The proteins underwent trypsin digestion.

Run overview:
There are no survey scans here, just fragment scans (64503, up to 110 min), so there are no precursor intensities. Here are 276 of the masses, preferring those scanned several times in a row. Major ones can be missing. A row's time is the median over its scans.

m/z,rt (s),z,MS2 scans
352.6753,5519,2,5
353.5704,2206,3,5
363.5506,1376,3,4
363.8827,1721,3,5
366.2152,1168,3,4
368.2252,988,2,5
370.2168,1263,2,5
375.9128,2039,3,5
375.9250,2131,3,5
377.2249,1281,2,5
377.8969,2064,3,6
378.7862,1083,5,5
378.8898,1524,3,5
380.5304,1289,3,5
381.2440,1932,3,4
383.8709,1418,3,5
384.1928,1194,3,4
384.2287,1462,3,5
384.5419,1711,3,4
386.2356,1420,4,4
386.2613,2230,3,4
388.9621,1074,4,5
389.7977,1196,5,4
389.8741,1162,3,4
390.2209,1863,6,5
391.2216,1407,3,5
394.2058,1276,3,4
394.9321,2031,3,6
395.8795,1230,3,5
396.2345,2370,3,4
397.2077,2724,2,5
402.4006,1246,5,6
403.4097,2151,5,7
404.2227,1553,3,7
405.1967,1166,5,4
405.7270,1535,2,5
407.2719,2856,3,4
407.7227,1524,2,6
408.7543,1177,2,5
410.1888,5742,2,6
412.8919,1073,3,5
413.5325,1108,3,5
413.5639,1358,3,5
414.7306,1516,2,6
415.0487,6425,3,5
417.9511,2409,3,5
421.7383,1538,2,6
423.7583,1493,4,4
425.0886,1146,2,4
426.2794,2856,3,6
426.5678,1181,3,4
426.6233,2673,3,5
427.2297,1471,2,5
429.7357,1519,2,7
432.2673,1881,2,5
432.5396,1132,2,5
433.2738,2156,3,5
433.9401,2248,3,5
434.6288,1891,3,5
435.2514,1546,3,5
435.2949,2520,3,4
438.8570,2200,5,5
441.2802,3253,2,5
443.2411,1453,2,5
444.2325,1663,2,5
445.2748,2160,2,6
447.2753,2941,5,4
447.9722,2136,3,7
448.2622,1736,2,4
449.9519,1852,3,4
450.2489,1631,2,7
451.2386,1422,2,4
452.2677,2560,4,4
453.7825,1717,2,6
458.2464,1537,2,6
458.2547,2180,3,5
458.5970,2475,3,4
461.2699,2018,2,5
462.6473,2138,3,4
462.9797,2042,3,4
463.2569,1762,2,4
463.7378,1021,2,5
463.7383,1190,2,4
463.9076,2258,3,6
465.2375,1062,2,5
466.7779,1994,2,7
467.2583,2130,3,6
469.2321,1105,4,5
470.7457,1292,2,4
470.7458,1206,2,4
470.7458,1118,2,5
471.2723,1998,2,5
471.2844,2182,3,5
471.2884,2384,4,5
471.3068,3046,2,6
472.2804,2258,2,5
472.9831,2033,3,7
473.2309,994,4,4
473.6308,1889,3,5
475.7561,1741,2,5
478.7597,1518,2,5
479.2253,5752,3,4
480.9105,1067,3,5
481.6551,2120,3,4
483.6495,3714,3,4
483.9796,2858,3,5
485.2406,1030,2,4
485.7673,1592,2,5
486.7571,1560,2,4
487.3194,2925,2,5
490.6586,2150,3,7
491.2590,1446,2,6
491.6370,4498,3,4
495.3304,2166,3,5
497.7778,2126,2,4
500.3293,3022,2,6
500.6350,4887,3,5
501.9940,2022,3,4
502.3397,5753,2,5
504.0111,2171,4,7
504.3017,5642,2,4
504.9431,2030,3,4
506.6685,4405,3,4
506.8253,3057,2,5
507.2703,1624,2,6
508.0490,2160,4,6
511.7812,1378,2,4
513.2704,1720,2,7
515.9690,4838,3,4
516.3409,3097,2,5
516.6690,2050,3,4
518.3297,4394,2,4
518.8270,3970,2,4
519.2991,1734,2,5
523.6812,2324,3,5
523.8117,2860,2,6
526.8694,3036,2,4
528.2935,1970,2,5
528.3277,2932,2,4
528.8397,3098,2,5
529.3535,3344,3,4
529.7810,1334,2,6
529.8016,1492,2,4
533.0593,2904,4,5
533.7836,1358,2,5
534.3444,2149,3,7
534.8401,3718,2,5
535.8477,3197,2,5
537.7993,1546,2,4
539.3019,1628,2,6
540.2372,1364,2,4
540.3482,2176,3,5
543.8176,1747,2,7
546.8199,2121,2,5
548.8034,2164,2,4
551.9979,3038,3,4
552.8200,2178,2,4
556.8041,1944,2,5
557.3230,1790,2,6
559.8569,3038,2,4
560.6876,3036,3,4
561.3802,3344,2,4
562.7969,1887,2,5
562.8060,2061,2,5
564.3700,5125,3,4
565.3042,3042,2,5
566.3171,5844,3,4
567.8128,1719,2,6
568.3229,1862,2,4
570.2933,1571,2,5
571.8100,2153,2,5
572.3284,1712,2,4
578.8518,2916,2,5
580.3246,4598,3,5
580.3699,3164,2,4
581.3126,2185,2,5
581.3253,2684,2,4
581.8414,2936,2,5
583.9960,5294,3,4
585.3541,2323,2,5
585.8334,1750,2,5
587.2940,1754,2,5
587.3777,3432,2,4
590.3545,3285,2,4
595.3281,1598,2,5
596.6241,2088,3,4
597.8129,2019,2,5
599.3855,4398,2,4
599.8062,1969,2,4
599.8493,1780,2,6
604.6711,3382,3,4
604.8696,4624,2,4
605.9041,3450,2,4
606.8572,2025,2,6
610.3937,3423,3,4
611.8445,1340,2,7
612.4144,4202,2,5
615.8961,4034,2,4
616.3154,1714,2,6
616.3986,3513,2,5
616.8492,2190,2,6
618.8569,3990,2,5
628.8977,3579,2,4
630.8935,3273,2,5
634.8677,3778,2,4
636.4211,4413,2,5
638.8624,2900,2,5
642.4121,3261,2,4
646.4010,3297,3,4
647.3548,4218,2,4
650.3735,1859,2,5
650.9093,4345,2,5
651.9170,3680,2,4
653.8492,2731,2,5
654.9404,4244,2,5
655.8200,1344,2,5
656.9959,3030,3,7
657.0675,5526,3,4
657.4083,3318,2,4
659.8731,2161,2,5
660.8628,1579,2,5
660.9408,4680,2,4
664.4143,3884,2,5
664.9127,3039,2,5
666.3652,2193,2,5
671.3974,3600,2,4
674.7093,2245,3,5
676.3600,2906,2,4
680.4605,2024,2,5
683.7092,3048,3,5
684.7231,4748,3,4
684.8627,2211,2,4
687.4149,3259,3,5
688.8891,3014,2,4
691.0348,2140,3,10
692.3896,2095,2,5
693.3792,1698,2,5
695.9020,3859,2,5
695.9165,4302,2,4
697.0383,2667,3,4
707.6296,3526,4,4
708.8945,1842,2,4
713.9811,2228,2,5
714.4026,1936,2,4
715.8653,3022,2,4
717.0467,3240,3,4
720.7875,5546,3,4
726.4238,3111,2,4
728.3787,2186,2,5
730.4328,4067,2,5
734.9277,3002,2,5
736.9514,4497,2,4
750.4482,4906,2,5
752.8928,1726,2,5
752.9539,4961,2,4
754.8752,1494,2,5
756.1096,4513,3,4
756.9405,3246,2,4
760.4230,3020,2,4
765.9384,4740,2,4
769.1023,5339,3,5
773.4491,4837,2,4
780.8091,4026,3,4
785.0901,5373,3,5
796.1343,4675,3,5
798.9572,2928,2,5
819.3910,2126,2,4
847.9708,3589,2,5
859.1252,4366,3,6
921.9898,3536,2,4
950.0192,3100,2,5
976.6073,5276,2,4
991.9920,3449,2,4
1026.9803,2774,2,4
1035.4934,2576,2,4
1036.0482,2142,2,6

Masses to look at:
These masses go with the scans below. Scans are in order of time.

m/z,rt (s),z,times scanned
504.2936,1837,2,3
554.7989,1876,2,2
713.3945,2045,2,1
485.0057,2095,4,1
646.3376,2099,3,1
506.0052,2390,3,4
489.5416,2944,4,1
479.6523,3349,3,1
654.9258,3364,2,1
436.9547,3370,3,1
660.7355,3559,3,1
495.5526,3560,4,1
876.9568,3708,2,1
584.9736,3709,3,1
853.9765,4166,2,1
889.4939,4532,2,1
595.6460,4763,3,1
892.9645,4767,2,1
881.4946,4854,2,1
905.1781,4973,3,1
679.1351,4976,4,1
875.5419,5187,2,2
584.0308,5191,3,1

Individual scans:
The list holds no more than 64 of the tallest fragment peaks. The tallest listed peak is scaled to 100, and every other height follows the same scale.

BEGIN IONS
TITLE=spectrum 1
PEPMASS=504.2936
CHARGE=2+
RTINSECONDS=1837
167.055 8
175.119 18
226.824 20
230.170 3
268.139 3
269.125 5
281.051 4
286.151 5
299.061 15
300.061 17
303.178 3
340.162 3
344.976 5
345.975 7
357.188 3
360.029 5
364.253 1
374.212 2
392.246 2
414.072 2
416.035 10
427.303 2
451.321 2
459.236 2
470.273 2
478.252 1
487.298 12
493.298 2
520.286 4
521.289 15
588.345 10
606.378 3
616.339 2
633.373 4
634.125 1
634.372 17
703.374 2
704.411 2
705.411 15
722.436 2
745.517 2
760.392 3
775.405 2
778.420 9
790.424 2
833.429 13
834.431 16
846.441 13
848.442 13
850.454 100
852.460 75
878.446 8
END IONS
Identified fragments:
y1+: 175.119
y3+: 303.178
y4+: 374.212
y5+: 487.298
y6+: 616.339
b1+: 392.246
b2+: 521.289
b3+: 634.372
b4+: 705.411
y3-NH3+: 286.151
y4-NH3+: 357.188
y5-NH3+: 470.273
a1+: 364.253
a2+: 493.298
a3+: 606.378
Hits:
  [+304.2071]-SELAAGR (0.98)

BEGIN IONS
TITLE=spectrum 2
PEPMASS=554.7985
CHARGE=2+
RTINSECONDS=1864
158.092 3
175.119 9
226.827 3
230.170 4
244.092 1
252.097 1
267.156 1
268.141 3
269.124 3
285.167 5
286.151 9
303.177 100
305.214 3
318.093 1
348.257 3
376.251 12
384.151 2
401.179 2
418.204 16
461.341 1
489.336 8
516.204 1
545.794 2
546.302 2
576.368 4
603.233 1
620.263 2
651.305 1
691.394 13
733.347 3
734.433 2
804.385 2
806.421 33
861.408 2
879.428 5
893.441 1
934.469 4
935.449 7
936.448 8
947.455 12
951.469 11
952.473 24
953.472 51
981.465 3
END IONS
Identified fragments:
y1+: 175.119
y2+: 303.177
y3+: 418.204
y5+: 620.263
y6+: 733.347
b1+: 376.251
b2+: 489.336
b3+: 576.368
b4+: 691.394
b5+: 806.421
y1-NH3+: 158.092
y2-H2O+: 285.167
y2-NH3+: 286.151
y3-NH3+: 401.179
y4-NH3+: 516.204
y5-NH3+: 603.233
a1+: 348.257
a2+: 461.341
precursor-H2O++: 545.794
int. DQ: 244.092
int. SDD: 318.093
intact tag: 305.214
Hits:
  [+304.2071]-ALSDDQR (0.99)

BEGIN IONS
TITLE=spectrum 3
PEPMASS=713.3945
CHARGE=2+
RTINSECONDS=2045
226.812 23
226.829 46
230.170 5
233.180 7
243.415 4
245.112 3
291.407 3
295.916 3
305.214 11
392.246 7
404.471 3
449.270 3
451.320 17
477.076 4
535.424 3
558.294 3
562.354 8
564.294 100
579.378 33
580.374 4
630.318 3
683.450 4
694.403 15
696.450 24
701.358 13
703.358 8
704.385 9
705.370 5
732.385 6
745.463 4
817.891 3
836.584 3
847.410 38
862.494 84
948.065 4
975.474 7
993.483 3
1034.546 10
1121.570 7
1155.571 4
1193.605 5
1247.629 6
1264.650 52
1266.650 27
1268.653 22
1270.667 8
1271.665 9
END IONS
Identified fragments:
y1+: 451.320
y2+: 579.378
y3+: 694.403
y5+: 862.494
y7+: 1034.546
b1+: 392.246
b2+: 449.270
b3+: 564.294
b5+: 732.385
b6+: 847.410
b7+: 975.474
y2-NH3+: 562.354
precursor-H2O++: 704.385
intact tag: 305.214
Hits:
  [+304.2071]-SGDPADQK[+304.2071] (0.99)

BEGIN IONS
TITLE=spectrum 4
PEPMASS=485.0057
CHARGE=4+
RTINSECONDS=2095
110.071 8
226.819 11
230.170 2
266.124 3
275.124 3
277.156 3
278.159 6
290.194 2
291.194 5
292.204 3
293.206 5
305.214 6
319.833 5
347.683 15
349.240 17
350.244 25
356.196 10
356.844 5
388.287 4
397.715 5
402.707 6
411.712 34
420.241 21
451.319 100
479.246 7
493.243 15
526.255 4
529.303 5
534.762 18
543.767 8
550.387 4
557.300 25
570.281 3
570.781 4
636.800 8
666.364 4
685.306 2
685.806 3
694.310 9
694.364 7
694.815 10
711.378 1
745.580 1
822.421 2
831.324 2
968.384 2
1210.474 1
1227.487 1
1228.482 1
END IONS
Identified fragments:
y1+: 451.319
y2+: 550.387
b1+: 420.241
b2+: 557.300
b3+: 694.364
b3++: 347.683
b4+: 822.421
b4++: 411.712
b5++: 493.243
b6++: 543.767
b8++: 636.800
b9++: 694.310
b4-H2O++: 402.707
b6-H2O++: 534.762
b7-H2O++: 570.281
b9-H2O++: 685.306
b9-NH3++: 685.806
a2+: 529.303
a3+: 666.364
int. HQ: 266.124
int. HH: 275.124
imm(H): 110.071
intact tag: 305.214
b7-H2O++ iso1: 570.781
b9++ iso1: 694.815
Hits:
  [+304.2071]-DHHQYTADDVK[+304.2071] (0.99)

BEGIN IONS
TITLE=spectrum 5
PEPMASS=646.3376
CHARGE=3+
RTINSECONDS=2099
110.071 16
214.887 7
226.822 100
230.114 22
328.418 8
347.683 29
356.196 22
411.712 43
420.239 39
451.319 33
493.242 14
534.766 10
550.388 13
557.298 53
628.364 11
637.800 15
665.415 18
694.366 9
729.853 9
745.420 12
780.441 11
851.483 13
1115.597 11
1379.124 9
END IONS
Same neutral mass as scan 4, in a different charge state and at about the same time. The peaks in common include scan 4's b1+, b2+, b3+, b3++, b4++, b5++, y1+ and y2+.
Identified fragments:
y1+: 451.319
y2+: 550.388
y3+: 665.415
y4+: 780.441
y5+: 851.483
y7+: 1115.597
b1+: 420.239
b2+: 557.298
b3+: 694.366
b3++: 347.683
b4++: 411.712
b5++: 493.242
b6-H2O++: 534.766
imm(H): 110.071
Hits:
  [+304.2071]-DHHQYTADDVK[+304.2071] (0.99)

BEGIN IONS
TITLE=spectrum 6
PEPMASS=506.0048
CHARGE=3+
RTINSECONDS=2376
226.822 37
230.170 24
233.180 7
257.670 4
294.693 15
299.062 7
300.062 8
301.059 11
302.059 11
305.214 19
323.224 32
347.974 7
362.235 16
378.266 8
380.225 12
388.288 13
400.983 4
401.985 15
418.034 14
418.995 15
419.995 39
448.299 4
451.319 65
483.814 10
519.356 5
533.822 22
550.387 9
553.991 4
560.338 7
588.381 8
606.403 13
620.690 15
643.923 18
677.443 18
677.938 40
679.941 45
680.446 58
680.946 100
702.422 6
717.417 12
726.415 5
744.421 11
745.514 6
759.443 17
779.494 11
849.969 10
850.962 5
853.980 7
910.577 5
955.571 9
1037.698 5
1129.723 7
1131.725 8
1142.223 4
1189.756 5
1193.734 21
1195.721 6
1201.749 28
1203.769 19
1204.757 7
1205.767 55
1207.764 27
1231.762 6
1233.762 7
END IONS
Identified fragments: nothing assigned
Hits: no peptide assigned

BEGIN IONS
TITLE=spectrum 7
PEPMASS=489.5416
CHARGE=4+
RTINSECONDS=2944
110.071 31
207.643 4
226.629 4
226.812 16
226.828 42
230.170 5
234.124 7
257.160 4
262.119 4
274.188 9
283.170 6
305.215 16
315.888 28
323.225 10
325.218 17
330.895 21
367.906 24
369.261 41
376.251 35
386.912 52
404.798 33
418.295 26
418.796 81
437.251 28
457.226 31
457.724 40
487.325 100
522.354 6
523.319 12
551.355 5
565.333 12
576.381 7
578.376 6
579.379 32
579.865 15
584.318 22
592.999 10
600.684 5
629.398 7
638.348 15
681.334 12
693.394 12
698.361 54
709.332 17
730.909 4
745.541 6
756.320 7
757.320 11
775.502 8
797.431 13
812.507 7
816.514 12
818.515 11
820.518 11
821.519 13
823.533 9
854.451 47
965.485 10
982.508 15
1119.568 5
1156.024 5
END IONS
Identified fragments:
y2+: 274.188
y3+: 437.251
y4+: 584.318
y5+: 698.361
y6+: 797.431
y7+: 854.451
y8+: 982.508
y9+: 1119.568
b1++: 369.261
b2++: 418.796
b3++: 487.325
b3+++: 325.218
b4++: 551.355
b4+++: 367.906
b5++: 579.865
b5+++: 386.912
b6++: 629.398
y2-NH3+: 257.160
y5-NH3+: 681.334
y8-NH3+: 965.485
int. NF-CO: 234.124
int. NF: 262.119
imm(H): 110.071
intact tag: 305.215
Hits:
  [+304.2071]-K[+304.2071]VHQGVNFYVR (0.99)

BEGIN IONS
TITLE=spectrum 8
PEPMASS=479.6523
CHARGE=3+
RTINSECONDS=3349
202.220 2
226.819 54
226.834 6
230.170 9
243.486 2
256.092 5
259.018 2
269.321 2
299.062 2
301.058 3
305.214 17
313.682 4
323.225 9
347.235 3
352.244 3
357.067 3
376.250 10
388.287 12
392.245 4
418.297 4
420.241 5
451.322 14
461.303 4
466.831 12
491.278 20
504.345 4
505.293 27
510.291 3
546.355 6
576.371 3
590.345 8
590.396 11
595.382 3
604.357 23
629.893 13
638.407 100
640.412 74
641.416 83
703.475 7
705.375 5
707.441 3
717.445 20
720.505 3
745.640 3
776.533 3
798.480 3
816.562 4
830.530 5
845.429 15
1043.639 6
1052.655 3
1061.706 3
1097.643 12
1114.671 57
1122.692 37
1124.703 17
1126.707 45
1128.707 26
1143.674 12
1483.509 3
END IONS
Identified fragments:
y3+: 720.505
y5++: 466.831
y6+: 1061.706
b1+: 376.250
b2+: 505.293
b3+: 604.357
b4+: 717.445
b5+: 830.530
y2-NH3+: 590.396
y3-NH3+: 703.475
y3-NH3++: 352.244
y4-NH3+: 816.562
a3+: 576.371
intact tag: 305.214
Hits:
  [+304.2071]-AEVLLK[+304.2071]R (0.95)

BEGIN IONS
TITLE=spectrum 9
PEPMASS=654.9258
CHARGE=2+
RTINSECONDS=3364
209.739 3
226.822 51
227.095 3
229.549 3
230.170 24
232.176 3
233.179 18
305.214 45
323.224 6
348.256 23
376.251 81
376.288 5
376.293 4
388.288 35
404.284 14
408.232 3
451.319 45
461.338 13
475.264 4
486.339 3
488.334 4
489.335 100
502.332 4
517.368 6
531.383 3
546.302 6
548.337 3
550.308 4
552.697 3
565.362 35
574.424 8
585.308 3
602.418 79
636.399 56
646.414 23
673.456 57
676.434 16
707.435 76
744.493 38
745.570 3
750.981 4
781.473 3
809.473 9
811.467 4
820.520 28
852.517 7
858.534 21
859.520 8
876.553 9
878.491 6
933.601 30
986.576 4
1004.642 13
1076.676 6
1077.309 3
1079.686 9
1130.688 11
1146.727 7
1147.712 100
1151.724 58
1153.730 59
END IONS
Identified fragments:
y1+: 451.319
y2+: 565.362
y3+: 636.399
y4+: 707.435
y5+: 820.520
y6+: 933.601
b1+: 376.251
b2+: 489.335
b3+: 602.418
b4+: 673.456
b5+: 744.493
b6+: 858.534
y2-NH3+: 548.337
a1+: 348.256
a2+: 461.338
a3+: 574.424
precursor-NH3++: 646.414
intact tag: 305.214
Hits:
  [+304.2071]-ALIAANK[+304.2071] (0.99)

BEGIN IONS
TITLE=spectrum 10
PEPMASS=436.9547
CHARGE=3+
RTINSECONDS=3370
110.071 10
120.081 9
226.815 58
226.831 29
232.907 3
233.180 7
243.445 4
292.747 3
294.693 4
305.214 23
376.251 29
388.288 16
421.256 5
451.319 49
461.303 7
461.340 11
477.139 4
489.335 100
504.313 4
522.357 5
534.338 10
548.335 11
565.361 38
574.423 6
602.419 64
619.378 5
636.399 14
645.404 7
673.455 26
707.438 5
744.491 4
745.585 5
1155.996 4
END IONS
Same neutral mass as scan 9, in a different charge state and at about the same time. The peaks in common include scan 9's b2+, b3+, b4+, b5+, y1+, y2+, y3+ and y4+.
Identified fragments:
y1+: 451.319
y2+: 565.361
y3+: 636.399
y4+: 707.438
b1+: 376.251
b2+: 489.335
b3+: 602.419
b4+: 673.455
b5+: 744.491
y2-NH3+: 548.335
y3-NH3+: 619.378
a2+: 461.340
a3+: 574.423
intact tag: 305.214
Hits:
  [+304.2071]-ALIAANK[+304.2071] (0.99)

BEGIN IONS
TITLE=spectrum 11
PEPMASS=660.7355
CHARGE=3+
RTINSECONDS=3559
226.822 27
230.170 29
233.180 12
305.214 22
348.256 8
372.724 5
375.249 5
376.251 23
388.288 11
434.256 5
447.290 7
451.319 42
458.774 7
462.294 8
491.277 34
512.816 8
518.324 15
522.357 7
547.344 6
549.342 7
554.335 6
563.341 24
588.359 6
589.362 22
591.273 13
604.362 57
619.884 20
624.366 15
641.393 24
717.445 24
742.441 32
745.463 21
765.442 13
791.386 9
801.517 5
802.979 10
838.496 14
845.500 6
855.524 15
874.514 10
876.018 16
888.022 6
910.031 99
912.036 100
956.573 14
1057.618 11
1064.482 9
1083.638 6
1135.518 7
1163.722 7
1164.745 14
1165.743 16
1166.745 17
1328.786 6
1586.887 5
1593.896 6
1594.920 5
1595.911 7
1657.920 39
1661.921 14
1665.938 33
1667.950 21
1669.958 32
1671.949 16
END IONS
Identified fragments:
y1+: 451.319
y2+: 641.393
y3+: 742.441
y4+: 855.524
y5+: 956.573
y6+: 1057.618
y7++: 745.463
y8++: 802.979
b1+: 376.251
b2+: 491.277
b3++: 462.294
b4++: 512.816
b5++: 563.341
b6++: 619.884
b8++: 765.442
y2-NH3+: 624.366
y4-NH3+: 838.496
b5-H2O++: 554.335
a1+: 348.256
intact tag: 305.214
Hits:
  [+304.2071]-ADK[+304.2071]TTLTW[+3.9949]K[+304.2071] (0.90)

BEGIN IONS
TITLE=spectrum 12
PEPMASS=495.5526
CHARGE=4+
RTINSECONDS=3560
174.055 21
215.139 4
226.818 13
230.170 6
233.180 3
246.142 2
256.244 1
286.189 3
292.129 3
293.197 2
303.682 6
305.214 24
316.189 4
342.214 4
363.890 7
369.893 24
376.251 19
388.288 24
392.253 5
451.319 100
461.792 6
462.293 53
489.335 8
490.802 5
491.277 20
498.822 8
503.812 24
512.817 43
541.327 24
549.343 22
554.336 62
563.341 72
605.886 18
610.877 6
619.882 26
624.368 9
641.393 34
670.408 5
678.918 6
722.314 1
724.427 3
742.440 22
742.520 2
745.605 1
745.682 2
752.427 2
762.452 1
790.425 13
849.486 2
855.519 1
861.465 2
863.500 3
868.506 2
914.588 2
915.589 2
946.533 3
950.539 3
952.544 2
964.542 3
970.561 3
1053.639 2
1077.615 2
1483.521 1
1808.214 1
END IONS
Identified fragments:
y1+: 451.319
b1+: 376.251
b2+: 491.277
b3++: 462.293
b4++: 512.817
b5++: 563.341
b6++: 619.882
b7++: 670.408
b4-H2O++: 503.812
b5-H2O++: 554.336
b6-H2O++: 610.877
int. TL: 215.139
intact tag: 305.214
Hits:
  [+304.2071]-ADK[+304.2071]TTLTWK[+304.2071] isolated at M+3 (0.90)

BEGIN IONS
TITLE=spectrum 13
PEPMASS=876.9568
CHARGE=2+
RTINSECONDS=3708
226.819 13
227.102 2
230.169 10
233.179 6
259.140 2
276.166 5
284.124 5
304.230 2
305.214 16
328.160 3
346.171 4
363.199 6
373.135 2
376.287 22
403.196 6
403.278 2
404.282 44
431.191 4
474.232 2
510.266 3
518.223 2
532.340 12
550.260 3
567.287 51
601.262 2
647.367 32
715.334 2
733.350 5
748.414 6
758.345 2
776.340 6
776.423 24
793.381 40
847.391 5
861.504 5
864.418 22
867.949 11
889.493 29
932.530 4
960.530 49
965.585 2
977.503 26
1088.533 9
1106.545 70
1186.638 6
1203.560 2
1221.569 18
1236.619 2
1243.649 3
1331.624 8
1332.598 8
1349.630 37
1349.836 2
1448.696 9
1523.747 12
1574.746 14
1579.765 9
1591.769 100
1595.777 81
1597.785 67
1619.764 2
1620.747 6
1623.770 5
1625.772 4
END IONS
Identified fragments:
y2+: 276.166
y3+: 363.199
y4+: 510.266
y5+: 567.287
y7+: 793.381
y8+: 864.418
y9+: 977.503
y10+: 1106.545
y11+: 1221.569
y12+: 1349.630
b1+: 404.282
b2+: 532.340
b3+: 647.367
b5+: 889.493
b6+: 960.530
b9+: 1243.649
y2-NH3+: 259.140
y3-NH3+: 346.171
y5-NH3+: 550.260
y8-NH3+: 847.391
y10-H2O+: 1088.533
y11-H2O+: 1203.560
y12-H2O+: 1331.624
y12-NH3+: 1332.598
a1+: 376.287
a6+: 932.530
precursor-H2O++: 867.949
int. PE: 227.102
int. PEG: 284.124
int. QDE: 373.135
int. PEGF: 431.191
int. PEGFS: 518.223
intact tag: 305.214
Hits:
  [+304.2071]-VQDELAPEGFSTR (0.99)

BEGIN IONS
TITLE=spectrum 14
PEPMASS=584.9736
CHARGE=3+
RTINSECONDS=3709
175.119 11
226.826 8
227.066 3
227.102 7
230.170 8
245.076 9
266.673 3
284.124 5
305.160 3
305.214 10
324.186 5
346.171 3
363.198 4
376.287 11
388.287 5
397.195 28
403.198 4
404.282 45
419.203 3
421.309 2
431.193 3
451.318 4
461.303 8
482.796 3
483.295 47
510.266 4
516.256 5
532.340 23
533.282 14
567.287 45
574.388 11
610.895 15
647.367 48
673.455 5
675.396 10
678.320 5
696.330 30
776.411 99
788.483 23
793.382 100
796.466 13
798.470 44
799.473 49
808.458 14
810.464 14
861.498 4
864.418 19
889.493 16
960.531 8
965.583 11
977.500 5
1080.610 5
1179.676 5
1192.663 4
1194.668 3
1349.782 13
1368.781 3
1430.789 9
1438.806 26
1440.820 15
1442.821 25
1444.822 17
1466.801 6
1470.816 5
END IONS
Same neutral mass as scan 13, in a different charge state and at about the same time. The peaks in common include that scan's b5+, b6+, y3+, y4+, y5+, y7+, y8+ and y9+.
Identified fragments:
y1+: 175.119
y3+: 363.198
y4+: 510.266
y5+: 567.287
y6+: 696.330
y7+: 793.382
y7++: 397.195
y8+: 864.418
y9+: 977.500
b1+: 404.282
b2+: 532.340
b3+: 647.367
b4+: 776.411
b5+: 889.493
b6+: 960.531
y3-NH3+: 346.171
y6-H2O+: 678.320
a1+: 376.287
a5+: 861.498
int. DE-H2O: 227.066
int. PE: 227.102
int. DE: 245.076
int. PEG: 284.124
int. PEGF: 431.193
intact tag: 305.214
Hits:
  [+304.2071]-VQDELAPEGFSTR (0.99)
Probably co-isolated: [+304.2071]-VGLVDK[+304.2071]PNFR/3 at m/z 585.02, with b2+ 461.303, y4+ 533.282, b3+ 574.388, b4+ 673.455, b5+ 788.483, y5+ 965.583, y6+ 1080.610, y7+ 1179.676, y9+ 1349.782

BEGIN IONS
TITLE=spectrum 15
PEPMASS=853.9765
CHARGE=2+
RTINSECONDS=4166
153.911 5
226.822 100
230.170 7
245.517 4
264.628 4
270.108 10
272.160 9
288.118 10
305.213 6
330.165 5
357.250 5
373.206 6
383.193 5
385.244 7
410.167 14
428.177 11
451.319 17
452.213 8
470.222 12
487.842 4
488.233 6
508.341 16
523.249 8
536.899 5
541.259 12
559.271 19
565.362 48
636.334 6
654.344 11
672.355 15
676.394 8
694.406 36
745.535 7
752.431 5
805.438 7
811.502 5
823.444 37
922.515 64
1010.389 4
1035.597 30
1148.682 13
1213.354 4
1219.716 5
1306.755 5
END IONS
Identified fragments:
y1+: 451.319
y2+: 508.341
y3+: 565.362
y4+: 694.406
y5+: 823.444
y6+: 922.515
y7+: 1035.597
y8+: 1148.682
y9+: 1219.716
y10+: 1306.755
b3+: 288.118
b5+: 488.233
b6+: 559.271
b7+: 672.355
y4-H2O+: 676.394
y5-H2O+: 805.438
b3-H2O+: 270.108
b4-H2O+: 383.193
b5-H2O+: 470.222
b6-H2O+: 541.259
b7-H2O+: 654.344
int. ISA: 272.160
int. SEI: 330.165
int. ISAL: 385.244
intact tag: 305.213
Hits:
  ASEISALIVEEGGK[+304.2071] (0.99)

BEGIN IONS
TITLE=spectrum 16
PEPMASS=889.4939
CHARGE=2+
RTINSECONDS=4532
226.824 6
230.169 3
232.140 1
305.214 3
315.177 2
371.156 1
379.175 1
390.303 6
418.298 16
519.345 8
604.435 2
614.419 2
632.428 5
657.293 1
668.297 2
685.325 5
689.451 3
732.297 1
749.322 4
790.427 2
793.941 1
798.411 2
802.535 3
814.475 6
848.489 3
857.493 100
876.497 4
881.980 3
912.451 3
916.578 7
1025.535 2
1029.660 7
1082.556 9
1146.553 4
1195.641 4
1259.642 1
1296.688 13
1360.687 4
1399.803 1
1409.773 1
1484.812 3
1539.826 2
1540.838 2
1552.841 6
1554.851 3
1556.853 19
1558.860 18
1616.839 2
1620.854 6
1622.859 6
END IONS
Identified fragments:
y2+: 232.140
y3+: 379.175
y7+: 749.322
y11+: 1146.553
y12+: 1259.642
y13+: 1360.687
b1+: 418.298
b2+: 519.345
b3+: 632.428
b4+: 689.451
b5+: 802.535
b6+: 916.578
b7+: 1029.660
b11+: 1399.803
y3-CH4SO+: 315.177
y7-CH4SO+: 685.325
y7-NH3+: 732.297
y8-CH4SO+: 798.411
y9-CH4SO+: 912.451
y10-CH4SO+: 1025.535
y11-CH4SO+: 1082.556
y12-CH4SO+: 1195.641
y13-CH4SO+: 1296.688
b3-H2O+: 614.419
a1+: 390.303
a3+: 604.435
precursor-CH4SO++: 857.493
int. PSGE: 371.156
intact tag: 305.214
Hits:
  [+304.2071]-ITIGLNLPSGEM[+15.9949]GR (0.99)

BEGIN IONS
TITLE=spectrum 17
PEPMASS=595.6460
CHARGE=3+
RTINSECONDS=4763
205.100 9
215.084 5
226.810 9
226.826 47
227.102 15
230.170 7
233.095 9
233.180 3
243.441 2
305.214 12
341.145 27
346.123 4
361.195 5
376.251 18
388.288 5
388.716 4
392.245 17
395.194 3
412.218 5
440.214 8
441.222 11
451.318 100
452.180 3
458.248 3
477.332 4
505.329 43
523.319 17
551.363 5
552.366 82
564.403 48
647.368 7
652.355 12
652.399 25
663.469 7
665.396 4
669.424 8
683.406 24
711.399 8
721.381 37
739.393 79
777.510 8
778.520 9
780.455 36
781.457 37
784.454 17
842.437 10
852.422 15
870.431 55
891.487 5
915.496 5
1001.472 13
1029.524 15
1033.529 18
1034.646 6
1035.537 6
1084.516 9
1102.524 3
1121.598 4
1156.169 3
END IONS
Identified fragments:
y1+: 451.318
y2+: 552.366
y3+: 683.406
y4+: 784.454
y5+: 915.496
y5++: 458.248
b1+: 376.251
b2+: 523.319
b3+: 652.355
b4+: 739.393
b5+: 870.431
b6+: 1001.472
b7+: 1102.524
y3-H2O+: 665.396
b4-H2O+: 721.381
b5-H2O+: 852.422
b7-H2O+: 1084.516
a4+: 711.399
a5+: 842.437
int. MT-CO: 205.100
int. MT-H2O: 215.084
int. MT: 233.095
intact tag: 305.214
Hits:
  [+304.2071]-AFESMMTMTK[+304.2071] (0.99)

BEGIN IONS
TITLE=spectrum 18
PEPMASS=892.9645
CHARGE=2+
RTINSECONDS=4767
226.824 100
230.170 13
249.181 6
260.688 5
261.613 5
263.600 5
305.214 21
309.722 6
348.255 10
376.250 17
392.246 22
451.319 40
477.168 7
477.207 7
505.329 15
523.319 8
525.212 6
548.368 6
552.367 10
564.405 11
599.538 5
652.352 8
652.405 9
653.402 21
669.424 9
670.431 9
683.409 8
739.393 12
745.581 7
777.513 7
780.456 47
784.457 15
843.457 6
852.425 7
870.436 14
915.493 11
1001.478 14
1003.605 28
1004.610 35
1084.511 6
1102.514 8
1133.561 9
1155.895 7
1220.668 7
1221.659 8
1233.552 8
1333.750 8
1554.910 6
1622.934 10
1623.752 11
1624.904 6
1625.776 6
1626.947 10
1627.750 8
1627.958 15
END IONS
Same neutral mass as scan 17, at another charge and at about the same time. Recurring here: scan 17's b5+, b6+, b7+, y1+, y2+, y3+, y4+ and y5+.
Identified fragments:
y1+: 451.319
y2+: 552.367
y3+: 683.409
y4+: 784.457
y5+: 915.493
y7+: 1133.561
b1+: 376.250
b2+: 523.319
b3+: 652.352
b4+: 739.393
b5+: 870.436
b6+: 1001.478
b7+: 1102.514
b8+: 1233.552
b5-H2O+: 852.425
b7-H2O+: 1084.511
a1+: 348.255
intact tag: 305.214
Hits:
  [+304.2071]-AFESMMTMTK[+304.2071] (0.99)

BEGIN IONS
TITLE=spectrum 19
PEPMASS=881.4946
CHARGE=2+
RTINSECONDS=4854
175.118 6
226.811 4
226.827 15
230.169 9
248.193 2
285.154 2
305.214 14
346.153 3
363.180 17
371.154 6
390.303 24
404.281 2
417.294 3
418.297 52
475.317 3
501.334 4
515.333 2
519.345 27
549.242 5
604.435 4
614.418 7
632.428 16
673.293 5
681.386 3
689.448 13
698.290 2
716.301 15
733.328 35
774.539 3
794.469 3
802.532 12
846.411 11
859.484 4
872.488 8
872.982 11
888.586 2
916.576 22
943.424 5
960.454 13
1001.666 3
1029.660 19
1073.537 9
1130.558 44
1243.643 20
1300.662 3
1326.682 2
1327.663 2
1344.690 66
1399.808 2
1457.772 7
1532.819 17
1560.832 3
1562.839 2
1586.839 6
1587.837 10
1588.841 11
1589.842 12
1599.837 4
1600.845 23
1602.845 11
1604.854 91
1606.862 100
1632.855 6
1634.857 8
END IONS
Against scan 16, this peptide measures about 16.00 Da lighter. The peaks in common include that scan's b1+, b2+, b3+, b4+, b5+, b6+, b7+ and b11+. Shifted by that mass: scan 16's y3+ to 363.180, y7+ to 733.328, y11+ to 1130.558, y12+ to 1243.643, y13+ to 1344.690.
Identified fragments:
y1+: 175.118
y3+: 363.180
y5+: 549.242
y7+: 733.328
y8+: 846.411
y9+: 960.454
y10+: 1073.537
y11+: 1130.558
y12+: 1243.643
y13+: 1344.690
b1+: 418.297
b2+: 519.345
b3+: 632.428
b4+: 689.448
b5+: 802.532
b6+: 916.576
b7+: 1029.660
b11+: 1399.808
y3-NH3+: 346.153
y7-NH3+: 716.301
y9-NH3+: 943.424
y13-H2O+: 1326.682
y13-NH3+: 1327.663
b2-H2O+: 501.334
b3-H2O+: 614.418
a1+: 390.303
a3+: 604.435
a5+: 774.539
a6+: 888.586
a7+: 1001.666
precursor-H2O++: 872.488
precursor-NH3++: 872.982
int. GLN: 285.154
int. PSGE: 371.154
intact tag: 305.214
Hits:
  [+304.2071]-ITIGLNLPSGEMGR (0.99)

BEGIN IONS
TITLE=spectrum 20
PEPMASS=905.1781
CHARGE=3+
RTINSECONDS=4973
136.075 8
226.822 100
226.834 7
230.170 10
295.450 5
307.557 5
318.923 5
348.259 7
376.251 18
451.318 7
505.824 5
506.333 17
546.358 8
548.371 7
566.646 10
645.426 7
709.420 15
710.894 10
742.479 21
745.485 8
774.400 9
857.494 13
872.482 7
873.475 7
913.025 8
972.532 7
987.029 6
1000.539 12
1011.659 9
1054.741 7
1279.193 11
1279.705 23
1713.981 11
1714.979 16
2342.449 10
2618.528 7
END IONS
Identified fragments:
y1+: 451.318
y2+: 548.371
y3+: 645.426
y4+: 742.479
y6+: 1011.659
y6++: 506.333
y12+: 1713.981
y12++: 857.494
b1+: 376.251
b3+: 546.358
b4+: 709.420
b5+: 872.482
b6+: 1000.539
a1+: 348.259
imm(Y): 136.075
y12+ iso1: 1714.979
Hits:
  [+304.2071]-ALGYYQPTIEFDLRPPPK[+304.2071] (0.99)

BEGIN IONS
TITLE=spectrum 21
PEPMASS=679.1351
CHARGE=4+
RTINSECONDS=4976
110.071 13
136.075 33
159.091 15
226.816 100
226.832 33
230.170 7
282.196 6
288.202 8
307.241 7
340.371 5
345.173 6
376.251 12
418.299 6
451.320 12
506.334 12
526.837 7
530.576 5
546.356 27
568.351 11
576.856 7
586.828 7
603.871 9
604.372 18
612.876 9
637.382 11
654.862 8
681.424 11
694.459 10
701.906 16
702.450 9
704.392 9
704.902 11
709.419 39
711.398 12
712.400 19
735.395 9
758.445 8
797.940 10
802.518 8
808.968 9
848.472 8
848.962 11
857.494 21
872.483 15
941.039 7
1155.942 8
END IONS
The same neutral mass as scan 20, in a different charge state and at about the same time. The peaks in common include scan 20's b1+, b3+, b4+, b5+, y1+, y6++ and y12++.
Identified fragments:
y1+: 451.320
y6++: 506.334
y8++: 637.382
y9++: 701.906
y10++: 758.445
y11++: 808.968
y12++: 857.494
b1+: 376.251
b3+: 546.356
b4+: 709.419
b5+: 872.483
a4+: 681.424
imm(Y): 136.075
Hits:
  [+304.2071]-ALGYYQPTIEFDLRPPPK[+304.2071] (0.99)

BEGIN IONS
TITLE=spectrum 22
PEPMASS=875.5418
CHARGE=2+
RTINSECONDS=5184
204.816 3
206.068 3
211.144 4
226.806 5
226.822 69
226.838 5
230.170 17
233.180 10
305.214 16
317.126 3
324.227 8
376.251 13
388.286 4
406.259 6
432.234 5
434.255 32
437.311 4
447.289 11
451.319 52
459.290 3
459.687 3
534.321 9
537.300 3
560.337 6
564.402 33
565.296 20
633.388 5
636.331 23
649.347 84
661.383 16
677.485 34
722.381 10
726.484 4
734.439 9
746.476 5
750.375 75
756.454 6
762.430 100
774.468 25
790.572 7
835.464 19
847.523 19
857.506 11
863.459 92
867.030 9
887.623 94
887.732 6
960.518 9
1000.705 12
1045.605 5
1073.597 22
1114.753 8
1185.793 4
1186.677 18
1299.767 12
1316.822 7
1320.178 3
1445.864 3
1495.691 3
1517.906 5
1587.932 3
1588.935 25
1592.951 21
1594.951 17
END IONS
Identified fragments:
y1+: 451.319
y2+: 564.402
y3+: 677.485
y4+: 790.572
y5+: 887.623
y6+: 1000.705
y7+: 1114.753
y8+: 1185.793
y9+: 1316.822
b1+: 434.255
b2+: 565.296
b3+: 636.331
b4+: 750.375
b5+: 863.459
b6+: 960.518
b7+: 1073.597
b8+: 1186.677
b9+: 1299.767
a1+: 406.259
a2+: 537.300
a4+: 722.381
a5+: 835.464
a7+: 1045.605
precursor-NH3++: 867.030
int. LP: 211.144
int. MAN: 317.126
int. LPI: 324.227
int. LPIL: 437.311
intact tag: 305.214
Hits:
  [+304.2071]-EMANLPILLK[+304.2071] (0.99)

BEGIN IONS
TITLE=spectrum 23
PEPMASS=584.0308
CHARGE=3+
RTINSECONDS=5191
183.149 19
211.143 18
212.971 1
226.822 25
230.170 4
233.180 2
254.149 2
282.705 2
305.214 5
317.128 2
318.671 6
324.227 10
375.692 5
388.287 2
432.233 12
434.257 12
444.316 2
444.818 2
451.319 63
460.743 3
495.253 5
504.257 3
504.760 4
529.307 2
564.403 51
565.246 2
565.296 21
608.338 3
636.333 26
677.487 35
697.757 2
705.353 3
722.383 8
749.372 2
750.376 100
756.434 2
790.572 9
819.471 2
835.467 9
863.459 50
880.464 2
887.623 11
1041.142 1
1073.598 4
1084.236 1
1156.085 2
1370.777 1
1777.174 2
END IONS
Same neutral mass as scan 22, in a different charge state and at about the same time. Recurring here: scan 22's b4+, b5+, b7+, y1+, y2+, y3+, y4+ and y5+.
Identified fragments:
y1+: 451.319
y2+: 564.403
y2++: 282.705
y3+: 677.487
y4+: 790.572
y5+: 887.623
y5++: 444.316
b1+: 434.257
b2+: 565.296
b3+: 636.333
b4+: 750.376
b5+: 863.459
b7+: 1073.598
a3+: 608.338
a4+: 722.383
a5+: 835.467
int. LP-CO: 183.149
int. LP: 211.143
int. MAN: 317.128
int. LPI: 324.227
intact tag: 305.214
Hits:
  [+304.2071]-EMANLPILLK[+304.2071] (0.99)

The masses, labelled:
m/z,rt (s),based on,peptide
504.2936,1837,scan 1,[+304.2071]-SELAAGR
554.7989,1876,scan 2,[+304.2071]-ALSDDQR
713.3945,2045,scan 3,[+304.2071]-SGDPADQK[+304.2071]
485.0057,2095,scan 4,[+304.2071]-DHHQYTADDVK[+304.2071]
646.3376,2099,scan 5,[+304.2071]-DHHQYTADDVK[+304.2071]
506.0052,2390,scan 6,not assigned
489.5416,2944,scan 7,[+304.2071]-K[+304.2071]VHQGVNFYVR
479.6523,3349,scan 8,[+304.2071]-AEVLLK[+304.2071]R
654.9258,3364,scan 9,[+304.2071]-ALIAANK[+304.2071]
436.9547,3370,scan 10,[+304.2071]-ALIAANK[+304.2071]
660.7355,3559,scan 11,[+304.2071]-ADK[+304.2071]TTLTW[+3.9949]K[+304.2071]
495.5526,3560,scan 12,[+304.2071]-ADK[+304.2071]TTLTWK[+304.2071] isolated at M+3
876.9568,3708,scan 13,[+304.2071]-VQDELAPEGFSTR
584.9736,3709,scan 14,[+304.2071]-VQDELAPEGFSTR
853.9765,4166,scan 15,ASEISALIVEEGGK[+304.2071]
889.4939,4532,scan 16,[+304.2071]-ITIGLNLPSGEM[+15.9949]GR
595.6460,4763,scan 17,[+304.2071]-AFESMMTMTK[+304.2071]
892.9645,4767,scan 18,[+304.2071]-AFESMMTMTK[+304.2071]
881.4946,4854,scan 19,[+304.2071]-ITIGLNLPSGEMGR
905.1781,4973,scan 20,[+304.2071]-ALGYYQPTIEFDLRPPPK[+304.2071]
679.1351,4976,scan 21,[+304.2071]-ALGYYQPTIEFDLRPPPK[+304.2071]
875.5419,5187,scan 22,[+304.2071]-EMANLPILLK[+304.2071]
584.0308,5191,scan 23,[+304.2071]-EMANLPILLK[+304.2071]